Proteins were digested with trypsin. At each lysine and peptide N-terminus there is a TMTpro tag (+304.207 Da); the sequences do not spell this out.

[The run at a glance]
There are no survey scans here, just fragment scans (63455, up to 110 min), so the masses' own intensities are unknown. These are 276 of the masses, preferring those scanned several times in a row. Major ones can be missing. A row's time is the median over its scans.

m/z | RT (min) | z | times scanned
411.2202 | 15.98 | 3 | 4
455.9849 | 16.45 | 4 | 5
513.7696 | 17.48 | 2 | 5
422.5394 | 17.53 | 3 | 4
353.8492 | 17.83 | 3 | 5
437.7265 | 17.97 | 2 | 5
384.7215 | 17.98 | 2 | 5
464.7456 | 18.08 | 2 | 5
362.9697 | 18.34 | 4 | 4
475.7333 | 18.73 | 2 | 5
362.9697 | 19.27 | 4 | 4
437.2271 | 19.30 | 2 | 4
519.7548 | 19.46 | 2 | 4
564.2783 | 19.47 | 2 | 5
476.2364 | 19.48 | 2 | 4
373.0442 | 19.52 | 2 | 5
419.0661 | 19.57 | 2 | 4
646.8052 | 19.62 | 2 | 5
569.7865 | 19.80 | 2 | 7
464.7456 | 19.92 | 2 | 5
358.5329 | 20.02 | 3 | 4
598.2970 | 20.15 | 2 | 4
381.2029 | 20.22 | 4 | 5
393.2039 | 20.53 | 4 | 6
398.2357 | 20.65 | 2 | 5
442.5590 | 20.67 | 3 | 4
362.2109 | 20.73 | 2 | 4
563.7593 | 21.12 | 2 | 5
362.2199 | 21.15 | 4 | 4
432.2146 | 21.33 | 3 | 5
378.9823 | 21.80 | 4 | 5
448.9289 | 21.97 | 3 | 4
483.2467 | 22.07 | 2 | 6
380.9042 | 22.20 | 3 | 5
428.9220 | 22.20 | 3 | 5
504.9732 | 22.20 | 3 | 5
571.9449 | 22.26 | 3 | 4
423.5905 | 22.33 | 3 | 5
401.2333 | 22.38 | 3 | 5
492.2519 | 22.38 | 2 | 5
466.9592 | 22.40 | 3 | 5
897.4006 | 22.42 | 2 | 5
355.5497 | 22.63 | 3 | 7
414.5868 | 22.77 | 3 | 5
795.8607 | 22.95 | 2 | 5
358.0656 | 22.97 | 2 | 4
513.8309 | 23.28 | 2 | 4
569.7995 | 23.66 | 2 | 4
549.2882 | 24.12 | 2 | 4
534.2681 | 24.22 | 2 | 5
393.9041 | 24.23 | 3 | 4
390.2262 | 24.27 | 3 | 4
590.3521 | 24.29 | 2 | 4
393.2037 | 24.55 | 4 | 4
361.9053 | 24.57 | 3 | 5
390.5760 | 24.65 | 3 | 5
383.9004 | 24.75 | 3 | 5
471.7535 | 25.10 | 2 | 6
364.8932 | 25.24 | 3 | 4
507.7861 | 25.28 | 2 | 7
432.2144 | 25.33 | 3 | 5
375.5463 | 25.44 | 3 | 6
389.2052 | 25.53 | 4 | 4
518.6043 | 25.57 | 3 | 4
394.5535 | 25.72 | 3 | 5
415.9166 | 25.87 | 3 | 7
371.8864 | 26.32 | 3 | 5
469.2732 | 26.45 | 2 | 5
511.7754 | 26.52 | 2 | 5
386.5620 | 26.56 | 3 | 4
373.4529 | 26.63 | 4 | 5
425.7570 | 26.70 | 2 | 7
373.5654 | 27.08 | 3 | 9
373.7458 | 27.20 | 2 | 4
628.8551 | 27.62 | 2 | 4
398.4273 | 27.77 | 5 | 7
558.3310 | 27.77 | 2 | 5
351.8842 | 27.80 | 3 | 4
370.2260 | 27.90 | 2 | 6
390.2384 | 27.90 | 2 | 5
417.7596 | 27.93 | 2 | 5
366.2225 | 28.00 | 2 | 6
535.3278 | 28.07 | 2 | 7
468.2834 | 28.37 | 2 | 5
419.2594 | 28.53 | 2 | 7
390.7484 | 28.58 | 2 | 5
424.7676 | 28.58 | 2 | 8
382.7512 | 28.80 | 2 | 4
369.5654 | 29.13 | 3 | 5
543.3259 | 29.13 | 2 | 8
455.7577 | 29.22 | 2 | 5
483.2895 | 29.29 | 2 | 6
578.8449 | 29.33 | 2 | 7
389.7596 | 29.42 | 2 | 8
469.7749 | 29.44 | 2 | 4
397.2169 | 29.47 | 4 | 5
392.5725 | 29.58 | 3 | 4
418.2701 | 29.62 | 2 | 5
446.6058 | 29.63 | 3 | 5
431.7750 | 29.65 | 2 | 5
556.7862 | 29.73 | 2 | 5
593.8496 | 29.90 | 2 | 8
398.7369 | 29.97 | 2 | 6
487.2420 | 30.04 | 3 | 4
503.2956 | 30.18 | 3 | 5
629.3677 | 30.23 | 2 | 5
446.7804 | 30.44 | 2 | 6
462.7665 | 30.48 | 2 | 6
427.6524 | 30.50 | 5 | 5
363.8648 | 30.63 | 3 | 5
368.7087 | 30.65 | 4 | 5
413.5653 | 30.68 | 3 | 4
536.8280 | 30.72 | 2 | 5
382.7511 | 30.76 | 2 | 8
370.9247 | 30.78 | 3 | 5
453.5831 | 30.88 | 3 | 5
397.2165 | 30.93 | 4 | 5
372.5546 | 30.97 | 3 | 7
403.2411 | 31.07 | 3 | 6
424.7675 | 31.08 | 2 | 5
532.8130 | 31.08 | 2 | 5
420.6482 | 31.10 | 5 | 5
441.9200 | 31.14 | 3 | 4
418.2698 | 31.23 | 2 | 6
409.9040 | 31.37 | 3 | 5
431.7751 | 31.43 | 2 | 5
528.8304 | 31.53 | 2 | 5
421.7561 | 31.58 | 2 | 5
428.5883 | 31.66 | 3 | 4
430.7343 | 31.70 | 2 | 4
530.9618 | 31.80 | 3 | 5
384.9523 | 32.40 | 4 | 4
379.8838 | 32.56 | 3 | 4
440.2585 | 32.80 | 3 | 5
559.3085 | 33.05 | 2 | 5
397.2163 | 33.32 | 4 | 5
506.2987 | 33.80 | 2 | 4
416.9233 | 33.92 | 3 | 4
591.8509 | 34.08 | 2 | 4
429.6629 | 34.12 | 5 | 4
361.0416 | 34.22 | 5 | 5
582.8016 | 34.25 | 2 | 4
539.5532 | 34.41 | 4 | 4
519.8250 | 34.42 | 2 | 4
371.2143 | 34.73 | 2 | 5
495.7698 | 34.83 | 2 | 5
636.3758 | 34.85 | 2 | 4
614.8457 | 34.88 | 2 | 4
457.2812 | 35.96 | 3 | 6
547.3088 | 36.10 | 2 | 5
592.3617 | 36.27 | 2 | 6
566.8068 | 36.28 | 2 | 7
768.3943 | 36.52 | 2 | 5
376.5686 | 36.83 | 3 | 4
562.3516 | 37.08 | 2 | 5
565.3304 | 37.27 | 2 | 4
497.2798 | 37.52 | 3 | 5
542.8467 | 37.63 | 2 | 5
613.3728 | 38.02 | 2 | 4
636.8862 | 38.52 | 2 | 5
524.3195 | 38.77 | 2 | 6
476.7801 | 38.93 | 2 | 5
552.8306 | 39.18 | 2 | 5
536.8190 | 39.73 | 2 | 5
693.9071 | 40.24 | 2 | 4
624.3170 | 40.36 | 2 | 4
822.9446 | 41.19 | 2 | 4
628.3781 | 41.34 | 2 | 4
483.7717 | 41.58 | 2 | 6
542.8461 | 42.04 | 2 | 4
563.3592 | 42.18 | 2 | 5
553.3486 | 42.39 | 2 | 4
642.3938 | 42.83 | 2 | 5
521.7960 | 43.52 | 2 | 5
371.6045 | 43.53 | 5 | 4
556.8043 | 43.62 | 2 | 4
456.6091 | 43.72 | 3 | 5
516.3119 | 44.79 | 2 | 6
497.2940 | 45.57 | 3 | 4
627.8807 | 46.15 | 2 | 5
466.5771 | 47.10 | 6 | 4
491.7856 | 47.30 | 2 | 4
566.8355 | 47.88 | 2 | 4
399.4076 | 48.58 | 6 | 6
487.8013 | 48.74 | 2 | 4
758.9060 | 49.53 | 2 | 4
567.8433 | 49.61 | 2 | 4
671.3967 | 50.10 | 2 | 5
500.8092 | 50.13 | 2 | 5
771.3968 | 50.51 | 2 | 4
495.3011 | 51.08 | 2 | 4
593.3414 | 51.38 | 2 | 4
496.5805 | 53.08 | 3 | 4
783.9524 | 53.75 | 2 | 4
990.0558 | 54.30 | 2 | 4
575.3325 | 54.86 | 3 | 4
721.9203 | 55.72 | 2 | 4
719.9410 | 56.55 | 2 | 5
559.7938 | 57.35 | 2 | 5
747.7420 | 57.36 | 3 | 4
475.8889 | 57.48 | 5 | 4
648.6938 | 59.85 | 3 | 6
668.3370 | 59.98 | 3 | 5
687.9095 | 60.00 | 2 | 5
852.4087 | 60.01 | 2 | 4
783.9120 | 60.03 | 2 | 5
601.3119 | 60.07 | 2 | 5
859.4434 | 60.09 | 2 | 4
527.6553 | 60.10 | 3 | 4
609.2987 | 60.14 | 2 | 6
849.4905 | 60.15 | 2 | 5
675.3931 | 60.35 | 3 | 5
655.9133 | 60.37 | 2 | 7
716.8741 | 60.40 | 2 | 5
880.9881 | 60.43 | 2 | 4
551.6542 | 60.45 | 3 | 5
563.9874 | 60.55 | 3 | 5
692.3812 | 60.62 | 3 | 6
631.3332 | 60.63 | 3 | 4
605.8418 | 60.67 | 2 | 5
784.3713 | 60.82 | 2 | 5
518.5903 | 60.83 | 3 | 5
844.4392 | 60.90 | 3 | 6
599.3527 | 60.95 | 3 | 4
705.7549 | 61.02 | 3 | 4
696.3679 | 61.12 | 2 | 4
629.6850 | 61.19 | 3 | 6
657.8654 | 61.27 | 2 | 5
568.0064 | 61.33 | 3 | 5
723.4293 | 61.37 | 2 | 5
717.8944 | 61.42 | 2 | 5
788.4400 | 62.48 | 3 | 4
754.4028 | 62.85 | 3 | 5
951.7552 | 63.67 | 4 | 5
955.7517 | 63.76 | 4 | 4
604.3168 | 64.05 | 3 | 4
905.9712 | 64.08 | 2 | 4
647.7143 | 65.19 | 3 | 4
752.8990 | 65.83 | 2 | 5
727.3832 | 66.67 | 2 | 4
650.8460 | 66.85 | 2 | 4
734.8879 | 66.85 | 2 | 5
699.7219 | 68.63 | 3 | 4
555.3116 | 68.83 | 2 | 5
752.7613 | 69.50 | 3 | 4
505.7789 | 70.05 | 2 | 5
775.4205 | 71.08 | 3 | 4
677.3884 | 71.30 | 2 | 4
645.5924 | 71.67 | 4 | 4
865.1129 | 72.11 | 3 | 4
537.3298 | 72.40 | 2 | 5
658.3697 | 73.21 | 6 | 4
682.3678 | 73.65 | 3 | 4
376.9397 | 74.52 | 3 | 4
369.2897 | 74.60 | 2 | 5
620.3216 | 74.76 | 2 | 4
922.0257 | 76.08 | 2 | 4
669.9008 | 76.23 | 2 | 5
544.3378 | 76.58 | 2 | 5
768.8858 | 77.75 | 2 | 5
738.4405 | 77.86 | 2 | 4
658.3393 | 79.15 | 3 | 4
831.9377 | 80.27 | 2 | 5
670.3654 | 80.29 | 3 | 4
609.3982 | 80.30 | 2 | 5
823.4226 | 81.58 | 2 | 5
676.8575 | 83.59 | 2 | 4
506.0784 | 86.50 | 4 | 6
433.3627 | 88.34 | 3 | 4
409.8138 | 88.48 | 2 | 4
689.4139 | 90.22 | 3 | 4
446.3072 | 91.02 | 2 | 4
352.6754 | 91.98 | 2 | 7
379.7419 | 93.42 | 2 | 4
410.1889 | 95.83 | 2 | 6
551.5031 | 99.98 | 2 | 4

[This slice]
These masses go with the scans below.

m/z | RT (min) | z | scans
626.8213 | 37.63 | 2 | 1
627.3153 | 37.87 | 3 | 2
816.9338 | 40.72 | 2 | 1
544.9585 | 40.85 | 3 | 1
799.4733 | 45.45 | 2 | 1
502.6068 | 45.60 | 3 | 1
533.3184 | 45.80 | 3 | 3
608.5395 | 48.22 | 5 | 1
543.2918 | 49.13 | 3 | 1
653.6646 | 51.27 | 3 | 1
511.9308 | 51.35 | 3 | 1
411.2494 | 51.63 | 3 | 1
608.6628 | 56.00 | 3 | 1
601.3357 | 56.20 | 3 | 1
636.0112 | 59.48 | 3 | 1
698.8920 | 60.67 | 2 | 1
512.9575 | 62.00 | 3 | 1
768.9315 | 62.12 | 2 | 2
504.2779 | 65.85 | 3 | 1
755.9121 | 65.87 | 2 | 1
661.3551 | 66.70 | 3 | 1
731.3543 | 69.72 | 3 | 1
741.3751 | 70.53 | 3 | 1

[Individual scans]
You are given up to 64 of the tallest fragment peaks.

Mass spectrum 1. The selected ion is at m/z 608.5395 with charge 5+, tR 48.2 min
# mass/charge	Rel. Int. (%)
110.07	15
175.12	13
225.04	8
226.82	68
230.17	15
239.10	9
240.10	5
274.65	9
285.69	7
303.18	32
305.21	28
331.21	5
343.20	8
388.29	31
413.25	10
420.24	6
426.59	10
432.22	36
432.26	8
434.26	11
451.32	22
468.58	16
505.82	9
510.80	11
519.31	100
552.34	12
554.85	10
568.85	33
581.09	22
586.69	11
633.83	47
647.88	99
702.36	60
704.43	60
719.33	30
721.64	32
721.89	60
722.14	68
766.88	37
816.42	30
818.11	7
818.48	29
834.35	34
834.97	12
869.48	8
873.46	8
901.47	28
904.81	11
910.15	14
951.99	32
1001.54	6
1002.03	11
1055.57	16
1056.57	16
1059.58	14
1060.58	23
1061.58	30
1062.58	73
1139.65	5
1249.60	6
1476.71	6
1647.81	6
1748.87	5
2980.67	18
Fragment ions: {"175.12": "y1 +R", "303.18": "y2 +Q", "432.22": "y3 +E", "719.33": "y6 +ATD", "834.35": "y7 +D", "633.83": "y8 2+ +K", "702.36": "y9 2+ +H", "468.58": "y9 3+", "766.88": "y10 2+ +E", "816.42": "y11 2+ +V", "901.47": "y13 2+ +GI", "951.99": "y14 2+ +T", "1001.54": "y15 2+ +V", "434.26": "b1 +E", "519.31": "b4 2+ +NGK", "568.85": "b5 2+ +V", "647.88": "b7 2+ +TG", "704.43": "b8 2+ +I", "818.48": "b10 2+ +VE", "510.80": "b4-NH3 2+", "110.07": "Imm-H", "305.21": "cleaved tag", "1002.03": "y15 2+ isotope"}
Match: ENGKVTGIVEHKDATDEQR 0.99

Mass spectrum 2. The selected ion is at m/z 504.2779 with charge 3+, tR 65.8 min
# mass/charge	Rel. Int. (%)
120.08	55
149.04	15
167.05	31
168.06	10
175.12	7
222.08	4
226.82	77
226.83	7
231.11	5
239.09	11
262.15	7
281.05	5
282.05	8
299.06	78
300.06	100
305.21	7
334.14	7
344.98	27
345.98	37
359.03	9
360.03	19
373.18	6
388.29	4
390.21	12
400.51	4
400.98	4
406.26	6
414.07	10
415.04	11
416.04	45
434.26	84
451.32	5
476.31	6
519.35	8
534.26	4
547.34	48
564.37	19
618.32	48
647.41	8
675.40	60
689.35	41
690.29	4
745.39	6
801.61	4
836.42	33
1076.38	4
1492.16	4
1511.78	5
Fragment ions: {"175.12": "y1 +R", "262.15": "y2 +S", "390.21": "y3 +Q", "618.32": "y5 +DL", "689.35": "y6 +A", "836.42": "y7 +F", "434.26": "b1 +E", "547.34": "b2 +L", "675.40": "b3 +Q", "373.18": "y3-NH3", "406.26": "a1", "519.35": "a2", "647.41": "a3", "334.14": "internal-FAD", "120.08": "Imm-F", "305.21": "cleaved tag"}
Match: ELQFADLQSR 0.99

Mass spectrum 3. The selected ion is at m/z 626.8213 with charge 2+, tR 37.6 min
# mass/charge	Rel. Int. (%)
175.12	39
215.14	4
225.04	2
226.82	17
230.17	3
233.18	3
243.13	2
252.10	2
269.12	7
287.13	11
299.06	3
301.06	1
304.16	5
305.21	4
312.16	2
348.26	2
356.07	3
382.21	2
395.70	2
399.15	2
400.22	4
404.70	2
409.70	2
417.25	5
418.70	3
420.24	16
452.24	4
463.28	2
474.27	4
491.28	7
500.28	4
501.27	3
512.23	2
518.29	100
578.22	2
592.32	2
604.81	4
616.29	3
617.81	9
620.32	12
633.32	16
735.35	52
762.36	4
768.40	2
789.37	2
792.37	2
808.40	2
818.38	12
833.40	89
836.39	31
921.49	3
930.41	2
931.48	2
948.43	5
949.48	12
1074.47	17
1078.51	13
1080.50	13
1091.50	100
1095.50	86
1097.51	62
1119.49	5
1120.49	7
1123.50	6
Fragment ions: {"175.12": "y1 +R", "304.16": "y2 +E", "417.25": "y3 +L", "518.29": "y4 +T", "633.32": "y5 +D", "762.36": "y6 +E", "833.40": "y7 +A", "420.24": "b1 +D", "491.28": "b2 +A", "620.32": "b3 +E", "735.35": "b4 +D", "836.39": "b5 +T", "949.48": "b6 +L", "287.13": "y2-NH3", "400.22": "y3-NH3", "500.28": "y4-H2O", "501.27": "y4-NH3", "616.29": "y5-NH3", "818.38": "b5-H2O", "463.28": "a2", "592.32": "a3", "808.40": "a5", "921.49": "a6", "617.81": "precursor-H2O 2+", "215.14": "internal-TL", "243.13": "internal-LE", "305.21": "cleaved tag"}
Match: DAEDTLER 0.99

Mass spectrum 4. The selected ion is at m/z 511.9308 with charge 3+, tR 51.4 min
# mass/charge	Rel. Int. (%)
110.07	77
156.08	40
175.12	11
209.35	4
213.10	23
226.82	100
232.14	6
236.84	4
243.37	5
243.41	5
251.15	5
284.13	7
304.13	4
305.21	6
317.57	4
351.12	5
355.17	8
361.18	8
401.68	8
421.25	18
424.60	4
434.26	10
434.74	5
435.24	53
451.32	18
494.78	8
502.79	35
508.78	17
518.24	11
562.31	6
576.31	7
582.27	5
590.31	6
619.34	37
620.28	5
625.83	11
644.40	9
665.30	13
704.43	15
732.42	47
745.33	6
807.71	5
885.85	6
Fragment ions: {"156.08": "y1 +H", "213.10": "y2 +G", "284.13": "y3 +A", "355.17": "y4 +A", "518.24": "y5 +Y", "665.30": "y6 +F", "401.68": "y7 2+ +H", "434.26": "b1 +E", "562.31": "b2 +Q", "619.34": "b3 +G", "732.42": "b4 +L", "435.24": "b5 2+ +H", "508.78": "b6 2+ +F", "590.31": "b7 2+ +Y", "625.83": "b8 2+ +A", "704.43": "a4", "251.15": "internal-LH", "110.07": "Imm-H", "305.21": "cleaved tag"}
Match: EQGLHFYAAGH 0.99

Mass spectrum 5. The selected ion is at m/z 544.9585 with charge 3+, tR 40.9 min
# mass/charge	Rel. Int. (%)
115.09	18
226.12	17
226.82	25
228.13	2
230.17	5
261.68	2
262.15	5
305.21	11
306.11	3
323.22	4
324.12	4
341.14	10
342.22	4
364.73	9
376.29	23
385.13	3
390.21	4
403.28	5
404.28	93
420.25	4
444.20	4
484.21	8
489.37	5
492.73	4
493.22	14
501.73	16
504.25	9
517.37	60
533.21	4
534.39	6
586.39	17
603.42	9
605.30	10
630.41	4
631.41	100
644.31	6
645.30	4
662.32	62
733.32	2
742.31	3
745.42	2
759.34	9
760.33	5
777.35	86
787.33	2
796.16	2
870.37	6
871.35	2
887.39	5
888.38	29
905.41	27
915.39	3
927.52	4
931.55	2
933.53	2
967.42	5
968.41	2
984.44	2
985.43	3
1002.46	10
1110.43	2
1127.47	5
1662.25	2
Fragment ions: {"262.15": "y2 +SR", "390.21": "y3 +Q", "504.25": "y4 +N", "605.30": "y5 +T", "662.32": "y6 +G", "777.35": "y7 +D", "905.41": "y8 +Q", "1002.46": "y9 +P", "501.73": "y9 2+", "404.28": "b1 +V", "517.37": "b2 +I", "631.41": "b3 +N", "644.31": "y6-H2O", "645.30": "y6-NH3", "759.34": "y7-H2O", "887.39": "y8-H2O", "888.38": "y8-NH3", "444.20": "y8-H2O 2+", "984.44": "y9-H2O", "985.43": "y9-NH3", "492.73": "y9-H2O 2+", "493.22": "y9-NH3 2+", "376.29": "a1", "489.37": "a2", "603.42": "a3", "226.12": "internal-PQ", "228.13": "internal-IN", "341.14": "internal-PQD", "305.21": "cleaved tag"}
Match: VINPQDGTNQSR 0.99

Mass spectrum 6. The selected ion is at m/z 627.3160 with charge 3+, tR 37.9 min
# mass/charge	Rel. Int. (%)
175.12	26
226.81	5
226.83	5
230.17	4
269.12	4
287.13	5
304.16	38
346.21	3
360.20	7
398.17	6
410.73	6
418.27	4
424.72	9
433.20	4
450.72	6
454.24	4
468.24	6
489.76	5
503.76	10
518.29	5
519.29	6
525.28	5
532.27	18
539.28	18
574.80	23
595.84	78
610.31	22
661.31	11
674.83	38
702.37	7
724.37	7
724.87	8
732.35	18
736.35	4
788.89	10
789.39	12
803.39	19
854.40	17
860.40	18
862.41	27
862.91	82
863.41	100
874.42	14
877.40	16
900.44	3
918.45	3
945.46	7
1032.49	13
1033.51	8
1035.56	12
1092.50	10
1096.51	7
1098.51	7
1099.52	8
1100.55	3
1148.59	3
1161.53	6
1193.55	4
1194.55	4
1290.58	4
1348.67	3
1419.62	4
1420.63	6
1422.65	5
Fragment ions: {"175.12": "y1 +R", "304.16": "y2 +E", "433.20": "y3 +E", "532.27": "y4 +V", "661.31": "y5 +E", "732.35": "y6 +A", "803.39": "y7 +A", "874.42": "y8 +A", "945.46": "y9 +A", "1032.49": "y10 +S", "1161.53": "y11 +E", "1290.58": "y12 +E", "1419.62": "y13 +E", "360.20": "b3 2+ +REE", "424.72": "b4 2+ +E", "468.24": "b5 2+ +S", "503.76": "b6 2+ +A", "539.28": "b7 2+ +A", "1148.59": "b8 +A", "574.80": "b8 2+", "610.31": "b9 2+ +A", "1348.67": "b10 +E", "674.83": "b10 2+", "724.37": "b11 2+ +V", "788.89": "b12 2+ +E", "287.13": "y2-NH3", "702.37": "b3-NH3", "918.45": "b5-NH3", "724.87": "b11 2+ isotope", "789.39": "b12 2+ isotope", "1420.63": "y13 isotope"}
Match: REEESAAAAEVEER 0.99

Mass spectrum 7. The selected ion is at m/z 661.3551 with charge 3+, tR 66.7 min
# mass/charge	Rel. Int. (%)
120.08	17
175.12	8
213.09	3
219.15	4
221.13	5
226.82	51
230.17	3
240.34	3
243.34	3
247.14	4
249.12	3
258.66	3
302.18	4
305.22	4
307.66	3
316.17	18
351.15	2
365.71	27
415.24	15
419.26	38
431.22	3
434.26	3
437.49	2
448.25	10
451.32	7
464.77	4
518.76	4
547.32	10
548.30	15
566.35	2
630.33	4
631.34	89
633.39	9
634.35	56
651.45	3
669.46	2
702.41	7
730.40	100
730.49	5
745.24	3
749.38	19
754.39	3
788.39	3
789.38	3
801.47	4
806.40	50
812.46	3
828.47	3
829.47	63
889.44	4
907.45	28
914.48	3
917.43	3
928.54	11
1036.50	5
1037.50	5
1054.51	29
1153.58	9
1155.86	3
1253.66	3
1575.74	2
Fragment ions: {"175.12": "y1 +R", "448.25": "y4 +SSV", "547.32": "y5 +V", "634.35": "y6 +S", "749.38": "y7 +N[+0.9840]", "806.40": "y8 +G", "907.45": "y9 +T", "1054.51": "y10 +F", "1153.58": "y11 +V", "419.26": "b1 +N", "631.34": "b3 +PD", "730.40": "b4 +V", "829.47": "b5 +V", "928.54": "b6 +V", "431.22": "y4-NH3", "788.39": "y8-H2O", "789.38": "y8-NH3", "889.44": "y9-H2O", "1036.50": "y10-H2O", "518.76": "y10-H2O 2+", "702.41": "a4", "801.47": "a5", "213.09": "internal-PD", "219.15": "internal-VF-CO", "221.13": "internal-FT-CO", "247.14": "internal-VF", "249.12": "internal-FT", "120.08": "Imm-F", "305.22": "cleaved tag", "1037.50": "y10-H2O isotope"}
Match: NPDVVVFTGN[+0.9840]SVSSVR 0.99

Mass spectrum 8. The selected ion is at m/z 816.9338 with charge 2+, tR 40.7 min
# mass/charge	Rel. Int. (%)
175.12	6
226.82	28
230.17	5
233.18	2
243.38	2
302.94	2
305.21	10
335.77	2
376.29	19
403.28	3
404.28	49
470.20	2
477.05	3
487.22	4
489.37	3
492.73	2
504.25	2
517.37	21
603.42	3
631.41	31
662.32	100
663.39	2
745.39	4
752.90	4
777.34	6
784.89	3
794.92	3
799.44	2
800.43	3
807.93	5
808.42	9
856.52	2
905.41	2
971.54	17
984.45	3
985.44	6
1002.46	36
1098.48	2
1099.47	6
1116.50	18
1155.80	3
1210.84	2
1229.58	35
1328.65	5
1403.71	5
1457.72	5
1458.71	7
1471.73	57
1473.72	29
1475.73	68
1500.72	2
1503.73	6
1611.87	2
The same neutral mass as scan 5, in a different charge state and at about the same time. Shared peaks include scan 5's b1, b2, b3, y4, y6, y7, y8 and y9.
Fragment ions: {"175.12": "y1 +R", "504.25": "y4 +NQS", "662.32": "y6 +GT", "777.34": "y7 +D", "905.41": "y8 +Q", "1002.46": "y9 +P", "1116.50": "y10 +N", "1229.58": "y11 +I", "404.28": "b1 +V", "517.37": "b2 +I", "631.41": "b3 +N", "856.52": "b5 +PQ", "971.54": "b6 +D", "487.22": "y4-NH3", "984.45": "y9-H2O", "985.44": "y9-NH3", "492.73": "y9-H2O 2+", "1099.47": "y10-NH3", "376.29": "a1", "489.37": "a2", "603.42": "a3", "807.93": "precursor-H2O 2+", "808.42": "precursor-NH3 2+", "305.21": "cleaved tag"}
Match: VINPQDGTNQSR 0.99

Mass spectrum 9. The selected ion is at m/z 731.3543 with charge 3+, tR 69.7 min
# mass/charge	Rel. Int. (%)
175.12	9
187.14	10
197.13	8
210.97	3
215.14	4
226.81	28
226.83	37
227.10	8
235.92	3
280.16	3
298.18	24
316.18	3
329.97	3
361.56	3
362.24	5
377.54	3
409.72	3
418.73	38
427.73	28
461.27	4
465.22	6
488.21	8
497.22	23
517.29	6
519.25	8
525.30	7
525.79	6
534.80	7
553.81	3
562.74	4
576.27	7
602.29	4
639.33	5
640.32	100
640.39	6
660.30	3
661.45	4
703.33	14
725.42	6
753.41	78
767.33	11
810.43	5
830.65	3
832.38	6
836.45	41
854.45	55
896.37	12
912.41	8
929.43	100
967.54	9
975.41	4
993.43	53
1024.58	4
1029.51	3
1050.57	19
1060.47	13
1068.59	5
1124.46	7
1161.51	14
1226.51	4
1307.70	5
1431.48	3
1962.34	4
Fragment ions: {"175.12": "y1 +R", "519.25": "y4 +SQE", "767.33": "y6 +TM[+15.9949]", "896.37": "y7 +E", "993.43": "y8 +P", "497.22": "y8 2+", "1124.46": "y9 +M", "562.74": "y9 2+", "362.24": "b1 +G", "525.30": "b2 +Y", "640.32": "b3 +D", "753.41": "b4 +I", "854.45": "b5 +T", "967.54": "b6 +L", "1068.59": "b7 +T", "602.29": "y5-CH4SO", "703.33": "y6-CH4SO", "832.38": "y7-CH4SO", "929.43": "y8-CH4SO", "975.41": "y8-H2O", "465.22": "y8-CH4SO 2+", "488.21": "y8-H2O 2+", "1060.47": "y9-CH4SO", "836.45": "b5-H2O", "1050.57": "b7-H2O", "725.42": "a4", "187.14": "internal-IT-CO", "197.13": "internal-IT-H2O", "215.14": "internal-IT", "227.10": "internal-PE", "298.18": "internal-TLT-H2O", "316.18": "internal-TLT"}
Match: GYDITLTMPETM[+15.9949]SQER 0.99

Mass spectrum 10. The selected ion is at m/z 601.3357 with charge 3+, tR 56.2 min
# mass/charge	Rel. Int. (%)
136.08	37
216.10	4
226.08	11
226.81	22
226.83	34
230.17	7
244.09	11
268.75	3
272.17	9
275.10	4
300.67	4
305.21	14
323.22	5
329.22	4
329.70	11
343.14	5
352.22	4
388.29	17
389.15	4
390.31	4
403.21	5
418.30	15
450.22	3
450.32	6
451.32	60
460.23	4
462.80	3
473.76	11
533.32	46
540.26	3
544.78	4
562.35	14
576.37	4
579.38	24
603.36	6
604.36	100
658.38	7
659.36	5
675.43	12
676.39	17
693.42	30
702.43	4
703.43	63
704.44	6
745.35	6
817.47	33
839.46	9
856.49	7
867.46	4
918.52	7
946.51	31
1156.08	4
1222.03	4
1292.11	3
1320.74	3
Fragment ions: {"451.32": "y1 +K", "579.38": "y2 +Q", "693.42": "y3 +N", "856.49": "y4 +Y", "418.30": "b1 +I", "533.32": "b2 +D", "604.36": "b3 +A", "703.43": "b4 +V", "817.47": "b5 +N", "946.51": "b6 +E", "562.35": "y2-NH3", "676.39": "y3-NH3", "839.46": "y4-NH3", "390.31": "a1", "576.37": "a3", "675.43": "a4", "918.52": "a6", "216.10": "internal-NE-CO", "226.08": "internal-NE-H2O", "244.09": "internal-NE", "136.08": "Imm-Y", "305.21": "cleaved tag"}
Match: IDAVNEYNQK 0.99

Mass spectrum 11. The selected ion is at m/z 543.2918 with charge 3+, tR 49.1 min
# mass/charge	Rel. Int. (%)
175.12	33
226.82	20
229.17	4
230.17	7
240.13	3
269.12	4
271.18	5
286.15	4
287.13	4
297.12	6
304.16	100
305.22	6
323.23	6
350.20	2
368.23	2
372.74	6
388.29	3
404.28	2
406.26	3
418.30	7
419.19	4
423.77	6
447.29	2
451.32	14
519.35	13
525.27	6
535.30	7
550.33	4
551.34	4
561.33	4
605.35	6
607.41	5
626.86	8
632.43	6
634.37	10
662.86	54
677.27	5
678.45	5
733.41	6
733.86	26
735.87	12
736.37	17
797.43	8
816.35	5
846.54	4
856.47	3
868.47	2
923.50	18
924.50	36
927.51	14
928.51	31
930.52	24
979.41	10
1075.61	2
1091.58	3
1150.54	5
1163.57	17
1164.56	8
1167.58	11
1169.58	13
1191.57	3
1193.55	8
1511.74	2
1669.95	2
Fragment ions: {"175.12": "y1 +R", "304.16": "y2 +E", "419.19": "y3 +D", "677.27": "y5 +EE", "418.30": "b1 +I", "519.35": "b2 +T", "632.43": "b3 +I", "605.35": "b7 2+", "662.86": "b8 2+ +D", "286.15": "y2-H2O", "287.13": "y2-NH3", "816.35": "y6-NH3", "979.41": "y7-NH3", "1193.55": "y9-NH3", "305.22": "cleaved tag"}
Match: ITIYREEDER 0.98

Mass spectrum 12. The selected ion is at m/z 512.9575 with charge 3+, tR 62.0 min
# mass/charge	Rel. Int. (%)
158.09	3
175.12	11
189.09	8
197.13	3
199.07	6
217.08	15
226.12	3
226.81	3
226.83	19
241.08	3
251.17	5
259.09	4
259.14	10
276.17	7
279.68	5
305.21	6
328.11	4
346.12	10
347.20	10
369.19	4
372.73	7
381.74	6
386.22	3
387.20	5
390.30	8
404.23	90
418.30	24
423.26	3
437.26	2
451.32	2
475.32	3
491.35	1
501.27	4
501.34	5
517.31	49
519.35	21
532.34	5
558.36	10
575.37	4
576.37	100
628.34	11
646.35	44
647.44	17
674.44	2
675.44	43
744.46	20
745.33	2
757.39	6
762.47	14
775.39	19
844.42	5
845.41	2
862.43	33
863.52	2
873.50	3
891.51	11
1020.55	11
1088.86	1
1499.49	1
Fragment ions: {"175.12": "y1 +R", "276.17": "y2 +T", "347.20": "y3 +A", "404.23": "y4 +G", "517.31": "y5 +L", "646.35": "y6 +E", "775.39": "y7 +E", "862.43": "y8 +S", "418.30": "b1 +L", "519.35": "b2 +T", "576.37": "b3 +G", "675.44": "b4 +V", "762.47": "b5 +S", "891.51": "b6 +E", "1020.55": "b7 +E", "158.09": "y1-NH3", "259.14": "y2-NH3", "386.22": "y4-H2O", "387.20": "y4-NH3", "628.34": "y6-H2O", "757.39": "y7-H2O", "844.42": "y8-H2O", "845.41": "y8-NH3", "501.34": "b2-H2O", "558.36": "b3-H2O", "744.46": "b5-H2O", "873.50": "b6-H2O", "390.30": "a1", "491.35": "a2", "647.44": "a4", "863.52": "a6", "189.09": "internal-SE-CO", "199.07": "internal-SE-H2O", "217.08": "internal-SE", "241.08": "internal-EE-H2O", "259.09": "internal-EE", "328.11": "internal-SEE-H2O", "346.12": "internal-SEE", "305.21": "cleaved tag"}
Match: LTGVSEELGATR 0.99

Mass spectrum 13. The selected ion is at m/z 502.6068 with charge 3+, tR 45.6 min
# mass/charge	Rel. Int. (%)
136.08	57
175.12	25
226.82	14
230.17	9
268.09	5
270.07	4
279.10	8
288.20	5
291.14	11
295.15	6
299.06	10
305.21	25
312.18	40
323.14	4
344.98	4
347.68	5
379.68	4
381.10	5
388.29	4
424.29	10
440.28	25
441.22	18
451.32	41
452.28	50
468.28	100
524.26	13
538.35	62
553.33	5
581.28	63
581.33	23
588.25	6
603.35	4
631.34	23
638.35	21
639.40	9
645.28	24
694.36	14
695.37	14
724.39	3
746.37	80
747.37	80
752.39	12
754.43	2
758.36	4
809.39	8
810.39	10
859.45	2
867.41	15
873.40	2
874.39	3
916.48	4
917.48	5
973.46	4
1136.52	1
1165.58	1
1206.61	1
Fragment ions: {"451.32": "y1 +K", "538.35": "y2 +S", "639.40": "y3 +T", "754.43": "y4 +D", "452.28": "b1 +F", "581.33": "b2 +E", "638.35": "b3 +G", "752.39": "b4 +N", "867.41": "b5 +D", "424.29": "a1", "553.33": "a2", "724.39": "a4", "305.21": "cleaved tag"}
Match: FEGNDTSK 0.99
Looks chimeric with: YYDLGM[+15.9949]EHR, charge 3, m/z 501.91; its peaks: y1 175.12, y2 312.18, y3 441.22, y4 588.25, b2 631.34, y5 645.28, b3 746.37, y6 758.36, b4 859.45, b5 916.48

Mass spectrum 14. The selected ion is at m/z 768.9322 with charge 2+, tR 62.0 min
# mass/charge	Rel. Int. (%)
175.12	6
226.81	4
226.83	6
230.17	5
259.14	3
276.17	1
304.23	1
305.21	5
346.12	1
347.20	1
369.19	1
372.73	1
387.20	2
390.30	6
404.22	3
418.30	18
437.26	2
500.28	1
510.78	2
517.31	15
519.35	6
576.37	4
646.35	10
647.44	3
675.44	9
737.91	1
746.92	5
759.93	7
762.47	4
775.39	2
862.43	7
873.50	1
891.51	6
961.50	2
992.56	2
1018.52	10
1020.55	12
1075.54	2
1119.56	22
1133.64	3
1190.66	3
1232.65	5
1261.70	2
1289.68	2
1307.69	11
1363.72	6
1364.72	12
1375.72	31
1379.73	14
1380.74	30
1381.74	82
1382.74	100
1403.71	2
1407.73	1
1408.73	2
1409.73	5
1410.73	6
The same neutral mass as scan 12, in a different charge state and at about the same time. Shared peaks include scan 12's y1, y2, y3, y4, y5, y6, y7 and y8.
Fragment ions: {"175.12": "y1 +R", "276.17": "y2 +T", "347.20": "y3 +A", "404.22": "y4 +G", "517.31": "y5 +L", "646.35": "y6 +E", "775.39": "y7 +E", "862.43": "y8 +S", "961.50": "y9 +V", "1018.52": "y10 +G", "1119.56": "y11 +T", "418.30": "b1 +L", "519.35": "b2 +T", "576.37": "b3 +G", "675.44": "b4 +V", "762.47": "b5 +S", "891.51": "b6 +E", "1020.55": "b7 +E", "1133.64": "b8 +L", "1190.66": "b9 +G", "1261.70": "b10 +A", "259.14": "y2-NH3", "387.20": "y4-NH3", "500.28": "y5-NH3", "873.50": "b6-H2O", "390.30": "a1", "647.44": "a4", "992.56": "a7", "759.93": "precursor-H2O 2+", "346.12": "internal-SEE", "305.21": "cleaved tag"}
Match: LTGVSEELGATR 0.99

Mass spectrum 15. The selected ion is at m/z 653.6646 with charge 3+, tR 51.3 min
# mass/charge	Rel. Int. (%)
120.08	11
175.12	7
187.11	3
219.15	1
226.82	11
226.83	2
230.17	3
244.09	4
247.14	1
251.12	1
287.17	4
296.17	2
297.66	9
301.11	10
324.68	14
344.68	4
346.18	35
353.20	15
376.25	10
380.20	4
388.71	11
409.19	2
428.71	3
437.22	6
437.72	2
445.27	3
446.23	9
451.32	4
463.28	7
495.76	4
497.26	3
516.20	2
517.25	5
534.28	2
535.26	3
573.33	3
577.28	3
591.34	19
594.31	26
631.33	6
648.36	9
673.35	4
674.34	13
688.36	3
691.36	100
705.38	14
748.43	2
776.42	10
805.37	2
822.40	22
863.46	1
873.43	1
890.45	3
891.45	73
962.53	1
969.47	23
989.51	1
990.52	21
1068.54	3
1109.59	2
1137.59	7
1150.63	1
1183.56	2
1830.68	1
Fragment ions: {"175.12": "y1 +R", "497.26": "y4 +ANH", "594.31": "y5 +P", "297.66": "y5 2+", "691.36": "y6 +P", "346.18": "y6 2+", "822.40": "y7 +M", "969.47": "y8 +F", "1068.54": "y9 +V", "1183.56": "y10 +D", "376.25": "b1 +A", "463.28": "b2 +S", "591.34": "b3 +Q", "648.36": "b4 +G", "705.38": "b5 +G", "776.42": "b6 +A", "891.45": "b7 +D", "990.52": "b8 +V", "1137.59": "b9 +F", "409.19": "y3-NH3", "577.28": "y5-NH3", "674.34": "y6-NH3", "805.37": "y7-NH3", "445.27": "b2-H2O", "573.33": "b3-H2O", "631.33": "b4-NH3", "688.36": "b5-NH3", "873.43": "b7-H2O", "748.43": "a6", "962.53": "a8", "1109.59": "a9", "219.15": "internal-VF-CO", "244.09": "internal-GAD", "247.14": "internal-VF", "301.11": "internal-GGAD", "517.25": "internal-PPANH", "120.08": "Imm-F"}
Match: ASQGGADVFMPPANHR 0.99

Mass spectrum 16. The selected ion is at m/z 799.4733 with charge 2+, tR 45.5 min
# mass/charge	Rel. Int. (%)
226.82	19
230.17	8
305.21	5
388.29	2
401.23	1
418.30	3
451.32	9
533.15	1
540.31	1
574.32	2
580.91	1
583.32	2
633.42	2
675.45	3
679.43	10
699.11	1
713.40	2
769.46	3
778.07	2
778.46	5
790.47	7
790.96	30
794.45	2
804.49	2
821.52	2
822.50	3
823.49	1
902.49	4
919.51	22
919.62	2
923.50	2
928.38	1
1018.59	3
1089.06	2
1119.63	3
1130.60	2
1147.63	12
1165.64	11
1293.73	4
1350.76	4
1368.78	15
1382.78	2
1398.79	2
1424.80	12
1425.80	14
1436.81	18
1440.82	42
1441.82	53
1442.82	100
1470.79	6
Fragment ions: {"451.32": "y1 +K", "679.43": "y3 +VE", "794.45": "y4 +D", "923.50": "y5 +E", "540.31": "y6 2+ +R", "418.30": "b1 +L", "675.45": "b3 +TR", "804.49": "b4 +E", "919.51": "b5 +D", "1018.59": "b6 +V", "1147.63": "b7 +E", "574.32": "b7 2+", "902.49": "b5-NH3", "1130.60": "b7-NH3", "1119.63": "a7", "790.47": "precursor-H2O 2+", "790.96": "precursor-NH3 2+", "305.21": "cleaved tag"}
Match: LTREDVEK 0.50; alternatively ITREDVEK 0.50
The I/L forms fit the peaks equally well.

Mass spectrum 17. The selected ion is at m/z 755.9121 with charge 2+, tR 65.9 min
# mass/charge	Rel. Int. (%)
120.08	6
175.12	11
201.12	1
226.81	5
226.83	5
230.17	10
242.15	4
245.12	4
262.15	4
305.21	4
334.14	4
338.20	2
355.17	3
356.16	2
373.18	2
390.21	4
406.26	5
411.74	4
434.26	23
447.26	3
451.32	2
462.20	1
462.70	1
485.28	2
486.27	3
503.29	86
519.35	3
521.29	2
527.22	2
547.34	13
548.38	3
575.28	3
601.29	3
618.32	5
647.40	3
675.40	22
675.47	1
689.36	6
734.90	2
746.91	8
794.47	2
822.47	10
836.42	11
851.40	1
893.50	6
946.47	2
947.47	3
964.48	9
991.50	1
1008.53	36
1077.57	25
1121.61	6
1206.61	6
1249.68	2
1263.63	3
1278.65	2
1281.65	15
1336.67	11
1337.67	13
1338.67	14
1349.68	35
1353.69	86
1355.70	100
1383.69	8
Same neutral mass as scan 2, in a different charge state and at about the same time. Shared peaks include scan 2's b2, b3, y1, y2, y3, y5, y6 and y7.
Fragment ions: {"175.12": "y1 +R", "262.15": "y2 +S", "390.21": "y3 +Q", "503.29": "y4 +L", "618.32": "y5 +D", "689.36": "y6 +A", "836.42": "y7 +F", "964.48": "y8 +Q", "1077.57": "y9 +L", "434.26": "b1 +E", "547.34": "b2 +L", "675.40": "b3 +Q", "822.47": "b4 +F", "893.50": "b5 +A", "1008.53": "b6 +D", "1121.61": "b7 +L", "1249.68": "b8 +Q", "245.12": "y2-NH3", "373.18": "y3-NH3", "485.28": "y4-H2O", "486.27": "y4-NH3", "601.29": "y5-NH3", "946.47": "y8-H2O", "947.47": "y8-NH3", "991.50": "b6-NH3", "406.26": "a1", "519.35": "a2", "647.40": "a3", "794.47": "a4", "746.91": "precursor-H2O 2+", "242.15": "internal-LQ", "334.14": "internal-FAD", "462.20": "internal-QFAD", "120.08": "Imm-F", "305.21": "cleaved tag"}
Match: ELQFADLQSR 0.99

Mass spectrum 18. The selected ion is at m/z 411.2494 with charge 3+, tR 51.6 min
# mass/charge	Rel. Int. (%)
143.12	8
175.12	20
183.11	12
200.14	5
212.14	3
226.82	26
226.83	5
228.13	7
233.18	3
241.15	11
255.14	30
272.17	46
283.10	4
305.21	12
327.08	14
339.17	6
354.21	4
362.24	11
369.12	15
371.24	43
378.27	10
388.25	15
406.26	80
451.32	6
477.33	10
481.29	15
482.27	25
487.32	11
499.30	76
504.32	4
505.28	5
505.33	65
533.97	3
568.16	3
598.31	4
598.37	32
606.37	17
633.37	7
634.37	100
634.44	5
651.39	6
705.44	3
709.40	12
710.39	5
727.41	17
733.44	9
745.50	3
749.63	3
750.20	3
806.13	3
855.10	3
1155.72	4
Fragment ions: {"175.12": "y1 +R", "272.17": "y2 +P", "371.24": "y3 +V", "499.30": "y4 +Q", "598.37": "y5 +V", "727.41": "y6 +E", "406.26": "b1 +T", "505.33": "b2 +V", "634.37": "b3 +E", "733.44": "b4 +V", "255.14": "y2-NH3", "354.21": "y3-NH3", "481.29": "y4-H2O", "482.27": "y4-NH3", "709.40": "y6-H2O", "487.32": "b2-H2O", "378.27": "a1", "477.33": "a2", "606.37": "a3", "705.44": "a4", "200.14": "internal-VQ-CO", "228.13": "internal-VQ", "305.21": "cleaved tag"}
Match: TVEVQVPR 0.99

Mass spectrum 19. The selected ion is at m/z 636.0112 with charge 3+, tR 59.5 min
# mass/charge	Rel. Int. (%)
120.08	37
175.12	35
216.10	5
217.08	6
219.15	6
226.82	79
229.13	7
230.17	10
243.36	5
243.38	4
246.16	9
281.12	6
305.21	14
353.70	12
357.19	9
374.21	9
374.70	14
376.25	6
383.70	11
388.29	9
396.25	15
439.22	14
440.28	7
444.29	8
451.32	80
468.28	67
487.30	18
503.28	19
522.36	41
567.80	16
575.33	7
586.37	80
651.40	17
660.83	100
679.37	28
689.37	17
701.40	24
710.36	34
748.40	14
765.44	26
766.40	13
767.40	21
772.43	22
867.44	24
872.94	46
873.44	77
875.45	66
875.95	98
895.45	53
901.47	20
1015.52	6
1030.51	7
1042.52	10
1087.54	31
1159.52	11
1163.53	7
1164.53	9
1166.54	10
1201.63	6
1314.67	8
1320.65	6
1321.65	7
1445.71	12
Fragment ions: {"175.12": "y1 +R", "246.16": "y2 +A", "374.21": "y3 +Q", "487.30": "y4 +L", "586.37": "y5 +V", "701.40": "y6 +D", "772.43": "y7 +A", "901.47": "y8 +E", "1030.51": "y9 +E", "1087.54": "y10 +G", "1314.67": "y12 +NL", "1445.71": "y13 +M", "353.70": "b3 2+ +RMN", "503.28": "b6 2+ +LGE", "567.80": "b7 2+ +E", "1320.65": "b9 +AD", "660.83": "b9 2+", "710.36": "b10 2+ +V", "229.13": "y2-NH3", "357.19": "y3-NH3", "575.33": "b2-NH3", "689.37": "b3-NH3", "305.21": "cleaved tag", "1321.65": "b9 isotope"}
Match: RMNLGEEADVLQAR 0.99

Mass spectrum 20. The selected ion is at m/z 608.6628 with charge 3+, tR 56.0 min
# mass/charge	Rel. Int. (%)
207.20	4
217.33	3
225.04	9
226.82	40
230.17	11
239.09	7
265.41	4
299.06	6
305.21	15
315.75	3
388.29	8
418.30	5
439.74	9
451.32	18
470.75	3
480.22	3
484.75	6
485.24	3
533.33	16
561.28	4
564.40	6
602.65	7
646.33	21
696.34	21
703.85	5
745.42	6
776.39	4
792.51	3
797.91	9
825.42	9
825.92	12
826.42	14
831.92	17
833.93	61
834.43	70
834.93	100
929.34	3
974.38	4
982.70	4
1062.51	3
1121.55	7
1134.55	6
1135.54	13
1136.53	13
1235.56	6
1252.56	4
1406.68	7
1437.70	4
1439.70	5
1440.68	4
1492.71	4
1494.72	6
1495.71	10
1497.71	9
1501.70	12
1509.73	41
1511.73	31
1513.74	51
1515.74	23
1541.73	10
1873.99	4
Fragment ions: none
Match: none found

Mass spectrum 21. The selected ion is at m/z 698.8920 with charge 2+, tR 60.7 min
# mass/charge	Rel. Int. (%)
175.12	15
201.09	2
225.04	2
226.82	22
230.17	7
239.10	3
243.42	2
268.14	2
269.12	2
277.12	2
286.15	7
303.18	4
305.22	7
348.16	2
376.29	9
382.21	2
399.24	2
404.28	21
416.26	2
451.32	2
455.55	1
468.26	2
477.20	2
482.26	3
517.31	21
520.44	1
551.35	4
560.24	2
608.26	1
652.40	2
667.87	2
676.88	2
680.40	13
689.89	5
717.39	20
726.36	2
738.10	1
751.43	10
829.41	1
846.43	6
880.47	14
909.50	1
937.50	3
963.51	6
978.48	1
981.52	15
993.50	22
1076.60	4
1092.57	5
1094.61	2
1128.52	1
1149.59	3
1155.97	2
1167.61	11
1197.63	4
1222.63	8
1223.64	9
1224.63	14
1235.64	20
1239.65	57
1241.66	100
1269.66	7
Fragment ions: {"175.12": "y1 +R", "303.18": "y2 +Q", "416.26": "y3 +L", "517.31": "y4 +T", "717.39": "y6 +AE", "846.43": "y7 +E", "993.50": "y8 +F", "404.28": "b1 +V", "551.35": "b2 +F", "680.40": "b3 +E", "751.43": "b4 +A", "880.47": "b5 +E", "981.52": "b6 +T", "1094.61": "b7 +L", "286.15": "y2-NH3", "399.24": "y3-NH3", "829.41": "y7-NH3", "963.51": "b6-H2O", "1076.60": "b7-H2O", "376.29": "a1", "652.40": "a3", "689.89": "precursor-H2O 2+", "348.16": "internal-FEA", "477.20": "internal-FEAE", "305.22": "cleaved tag"}
Match: VFEAETLQR 0.99

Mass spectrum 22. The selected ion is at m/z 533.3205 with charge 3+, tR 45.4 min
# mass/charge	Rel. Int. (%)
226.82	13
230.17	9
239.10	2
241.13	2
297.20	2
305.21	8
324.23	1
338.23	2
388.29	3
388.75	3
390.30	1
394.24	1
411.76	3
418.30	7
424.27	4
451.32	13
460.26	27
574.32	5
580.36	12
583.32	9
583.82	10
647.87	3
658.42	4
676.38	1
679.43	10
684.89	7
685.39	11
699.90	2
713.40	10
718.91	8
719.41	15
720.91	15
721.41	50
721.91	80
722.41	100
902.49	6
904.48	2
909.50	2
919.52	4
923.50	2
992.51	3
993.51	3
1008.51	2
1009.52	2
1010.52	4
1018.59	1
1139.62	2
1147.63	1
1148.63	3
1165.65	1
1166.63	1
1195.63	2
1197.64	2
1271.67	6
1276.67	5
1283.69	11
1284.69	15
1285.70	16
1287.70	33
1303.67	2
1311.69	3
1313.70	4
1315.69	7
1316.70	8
Fragment ions: {"451.32": "y1 +K", "580.36": "y2 +E", "679.43": "y3 +V", "923.50": "y5 +ED", "418.30": "b1 +L", "338.23": "b3 2+ +TR", "919.52": "b5 +ED", "460.26": "b5 2+", "1018.59": "b6 +V", "1147.63": "b7 +E", "574.32": "b7 2+", "658.42": "b3-NH3", "394.24": "b4-NH3 2+", "902.49": "b5-NH3", "390.30": "a1", "305.21": "cleaved tag"}
Match: LTREDVEK 0.45; alternatively ITREDVEK 0.45
The I/L forms fit the peaks equally well.

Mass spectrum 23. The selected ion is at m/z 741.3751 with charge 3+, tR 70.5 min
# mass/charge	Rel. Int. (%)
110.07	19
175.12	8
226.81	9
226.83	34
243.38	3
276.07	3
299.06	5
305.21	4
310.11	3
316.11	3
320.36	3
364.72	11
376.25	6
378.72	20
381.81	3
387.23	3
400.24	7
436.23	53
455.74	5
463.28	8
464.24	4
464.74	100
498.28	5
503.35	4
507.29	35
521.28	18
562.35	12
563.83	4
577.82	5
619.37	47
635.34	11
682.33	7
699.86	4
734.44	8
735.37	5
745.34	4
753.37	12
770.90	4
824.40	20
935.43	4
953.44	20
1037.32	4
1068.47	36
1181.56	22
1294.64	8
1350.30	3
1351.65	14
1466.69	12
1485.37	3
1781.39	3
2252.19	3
Fragment ions: {"175.12": "y1 +R", "682.33": "y5", "753.37": "y6 +A", "824.40": "y7 +A", "953.44": "y8 +E", "1068.47": "y9 +D", "1181.56": "y10 +I", "1294.64": "y11 +L", "1466.69": "y13 +DG", "376.25": "b1 +A", "463.28": "b2 +S", "562.35": "b3 +V", "619.37": "b4 +G", "378.72": "b5 2+ +H", "436.23": "b6 2+ +D", "464.74": "b7 2+ +G", "521.28": "b8 2+ +L", "577.82": "b9 2+ +I", "635.34": "b10 2+ +D", "699.86": "b11 2+ +E", "770.90": "b13 2+ +AA", "935.43": "y8-H2O", "455.74": "b7-H2O 2+", "310.11": "internal-GHD", "316.11": "internal-DEA", "110.07": "Imm-H", "305.21": "cleaved tag"}
Match: ASVGHDGLIDEAAYSWAR 0.99

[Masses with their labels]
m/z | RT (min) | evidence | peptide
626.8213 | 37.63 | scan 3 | DAEDTLER
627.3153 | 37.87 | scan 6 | REEESAAAAEVEER
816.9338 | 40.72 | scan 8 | VINPQDGTNQSR
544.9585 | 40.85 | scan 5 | VINPQDGTNQSR
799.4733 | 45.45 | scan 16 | LTREDVEK (I or L uncertain)
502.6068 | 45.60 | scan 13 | FEGNDTSK
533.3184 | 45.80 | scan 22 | LTREDVEK (I or L uncertain)
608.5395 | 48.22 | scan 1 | ENGKVTGIVEHKDATDEQR
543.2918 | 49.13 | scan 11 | ITIYREEDER
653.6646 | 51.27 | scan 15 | ASQGGADVFMPPANHR
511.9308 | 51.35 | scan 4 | EQGLHFYAAGH
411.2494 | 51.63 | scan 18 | TVEVQVPR
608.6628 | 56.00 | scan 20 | not assigned
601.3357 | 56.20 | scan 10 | IDAVNEYNQK
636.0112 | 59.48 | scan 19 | RMNLGEEADVLQAR
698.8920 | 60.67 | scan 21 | VFEAETLQR
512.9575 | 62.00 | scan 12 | LTGVSEELGATR
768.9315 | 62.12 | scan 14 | LTGVSEELGATR
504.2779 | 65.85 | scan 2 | ELQFADLQSR
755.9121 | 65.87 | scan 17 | ELQFADLQSR
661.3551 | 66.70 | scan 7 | NPDVVVFTGN[+0.9840]SVSSVR
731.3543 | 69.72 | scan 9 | GYDITLTMPETM[+15.9949]SQER
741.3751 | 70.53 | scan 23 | ASVGHDGLIDEAAYSWAR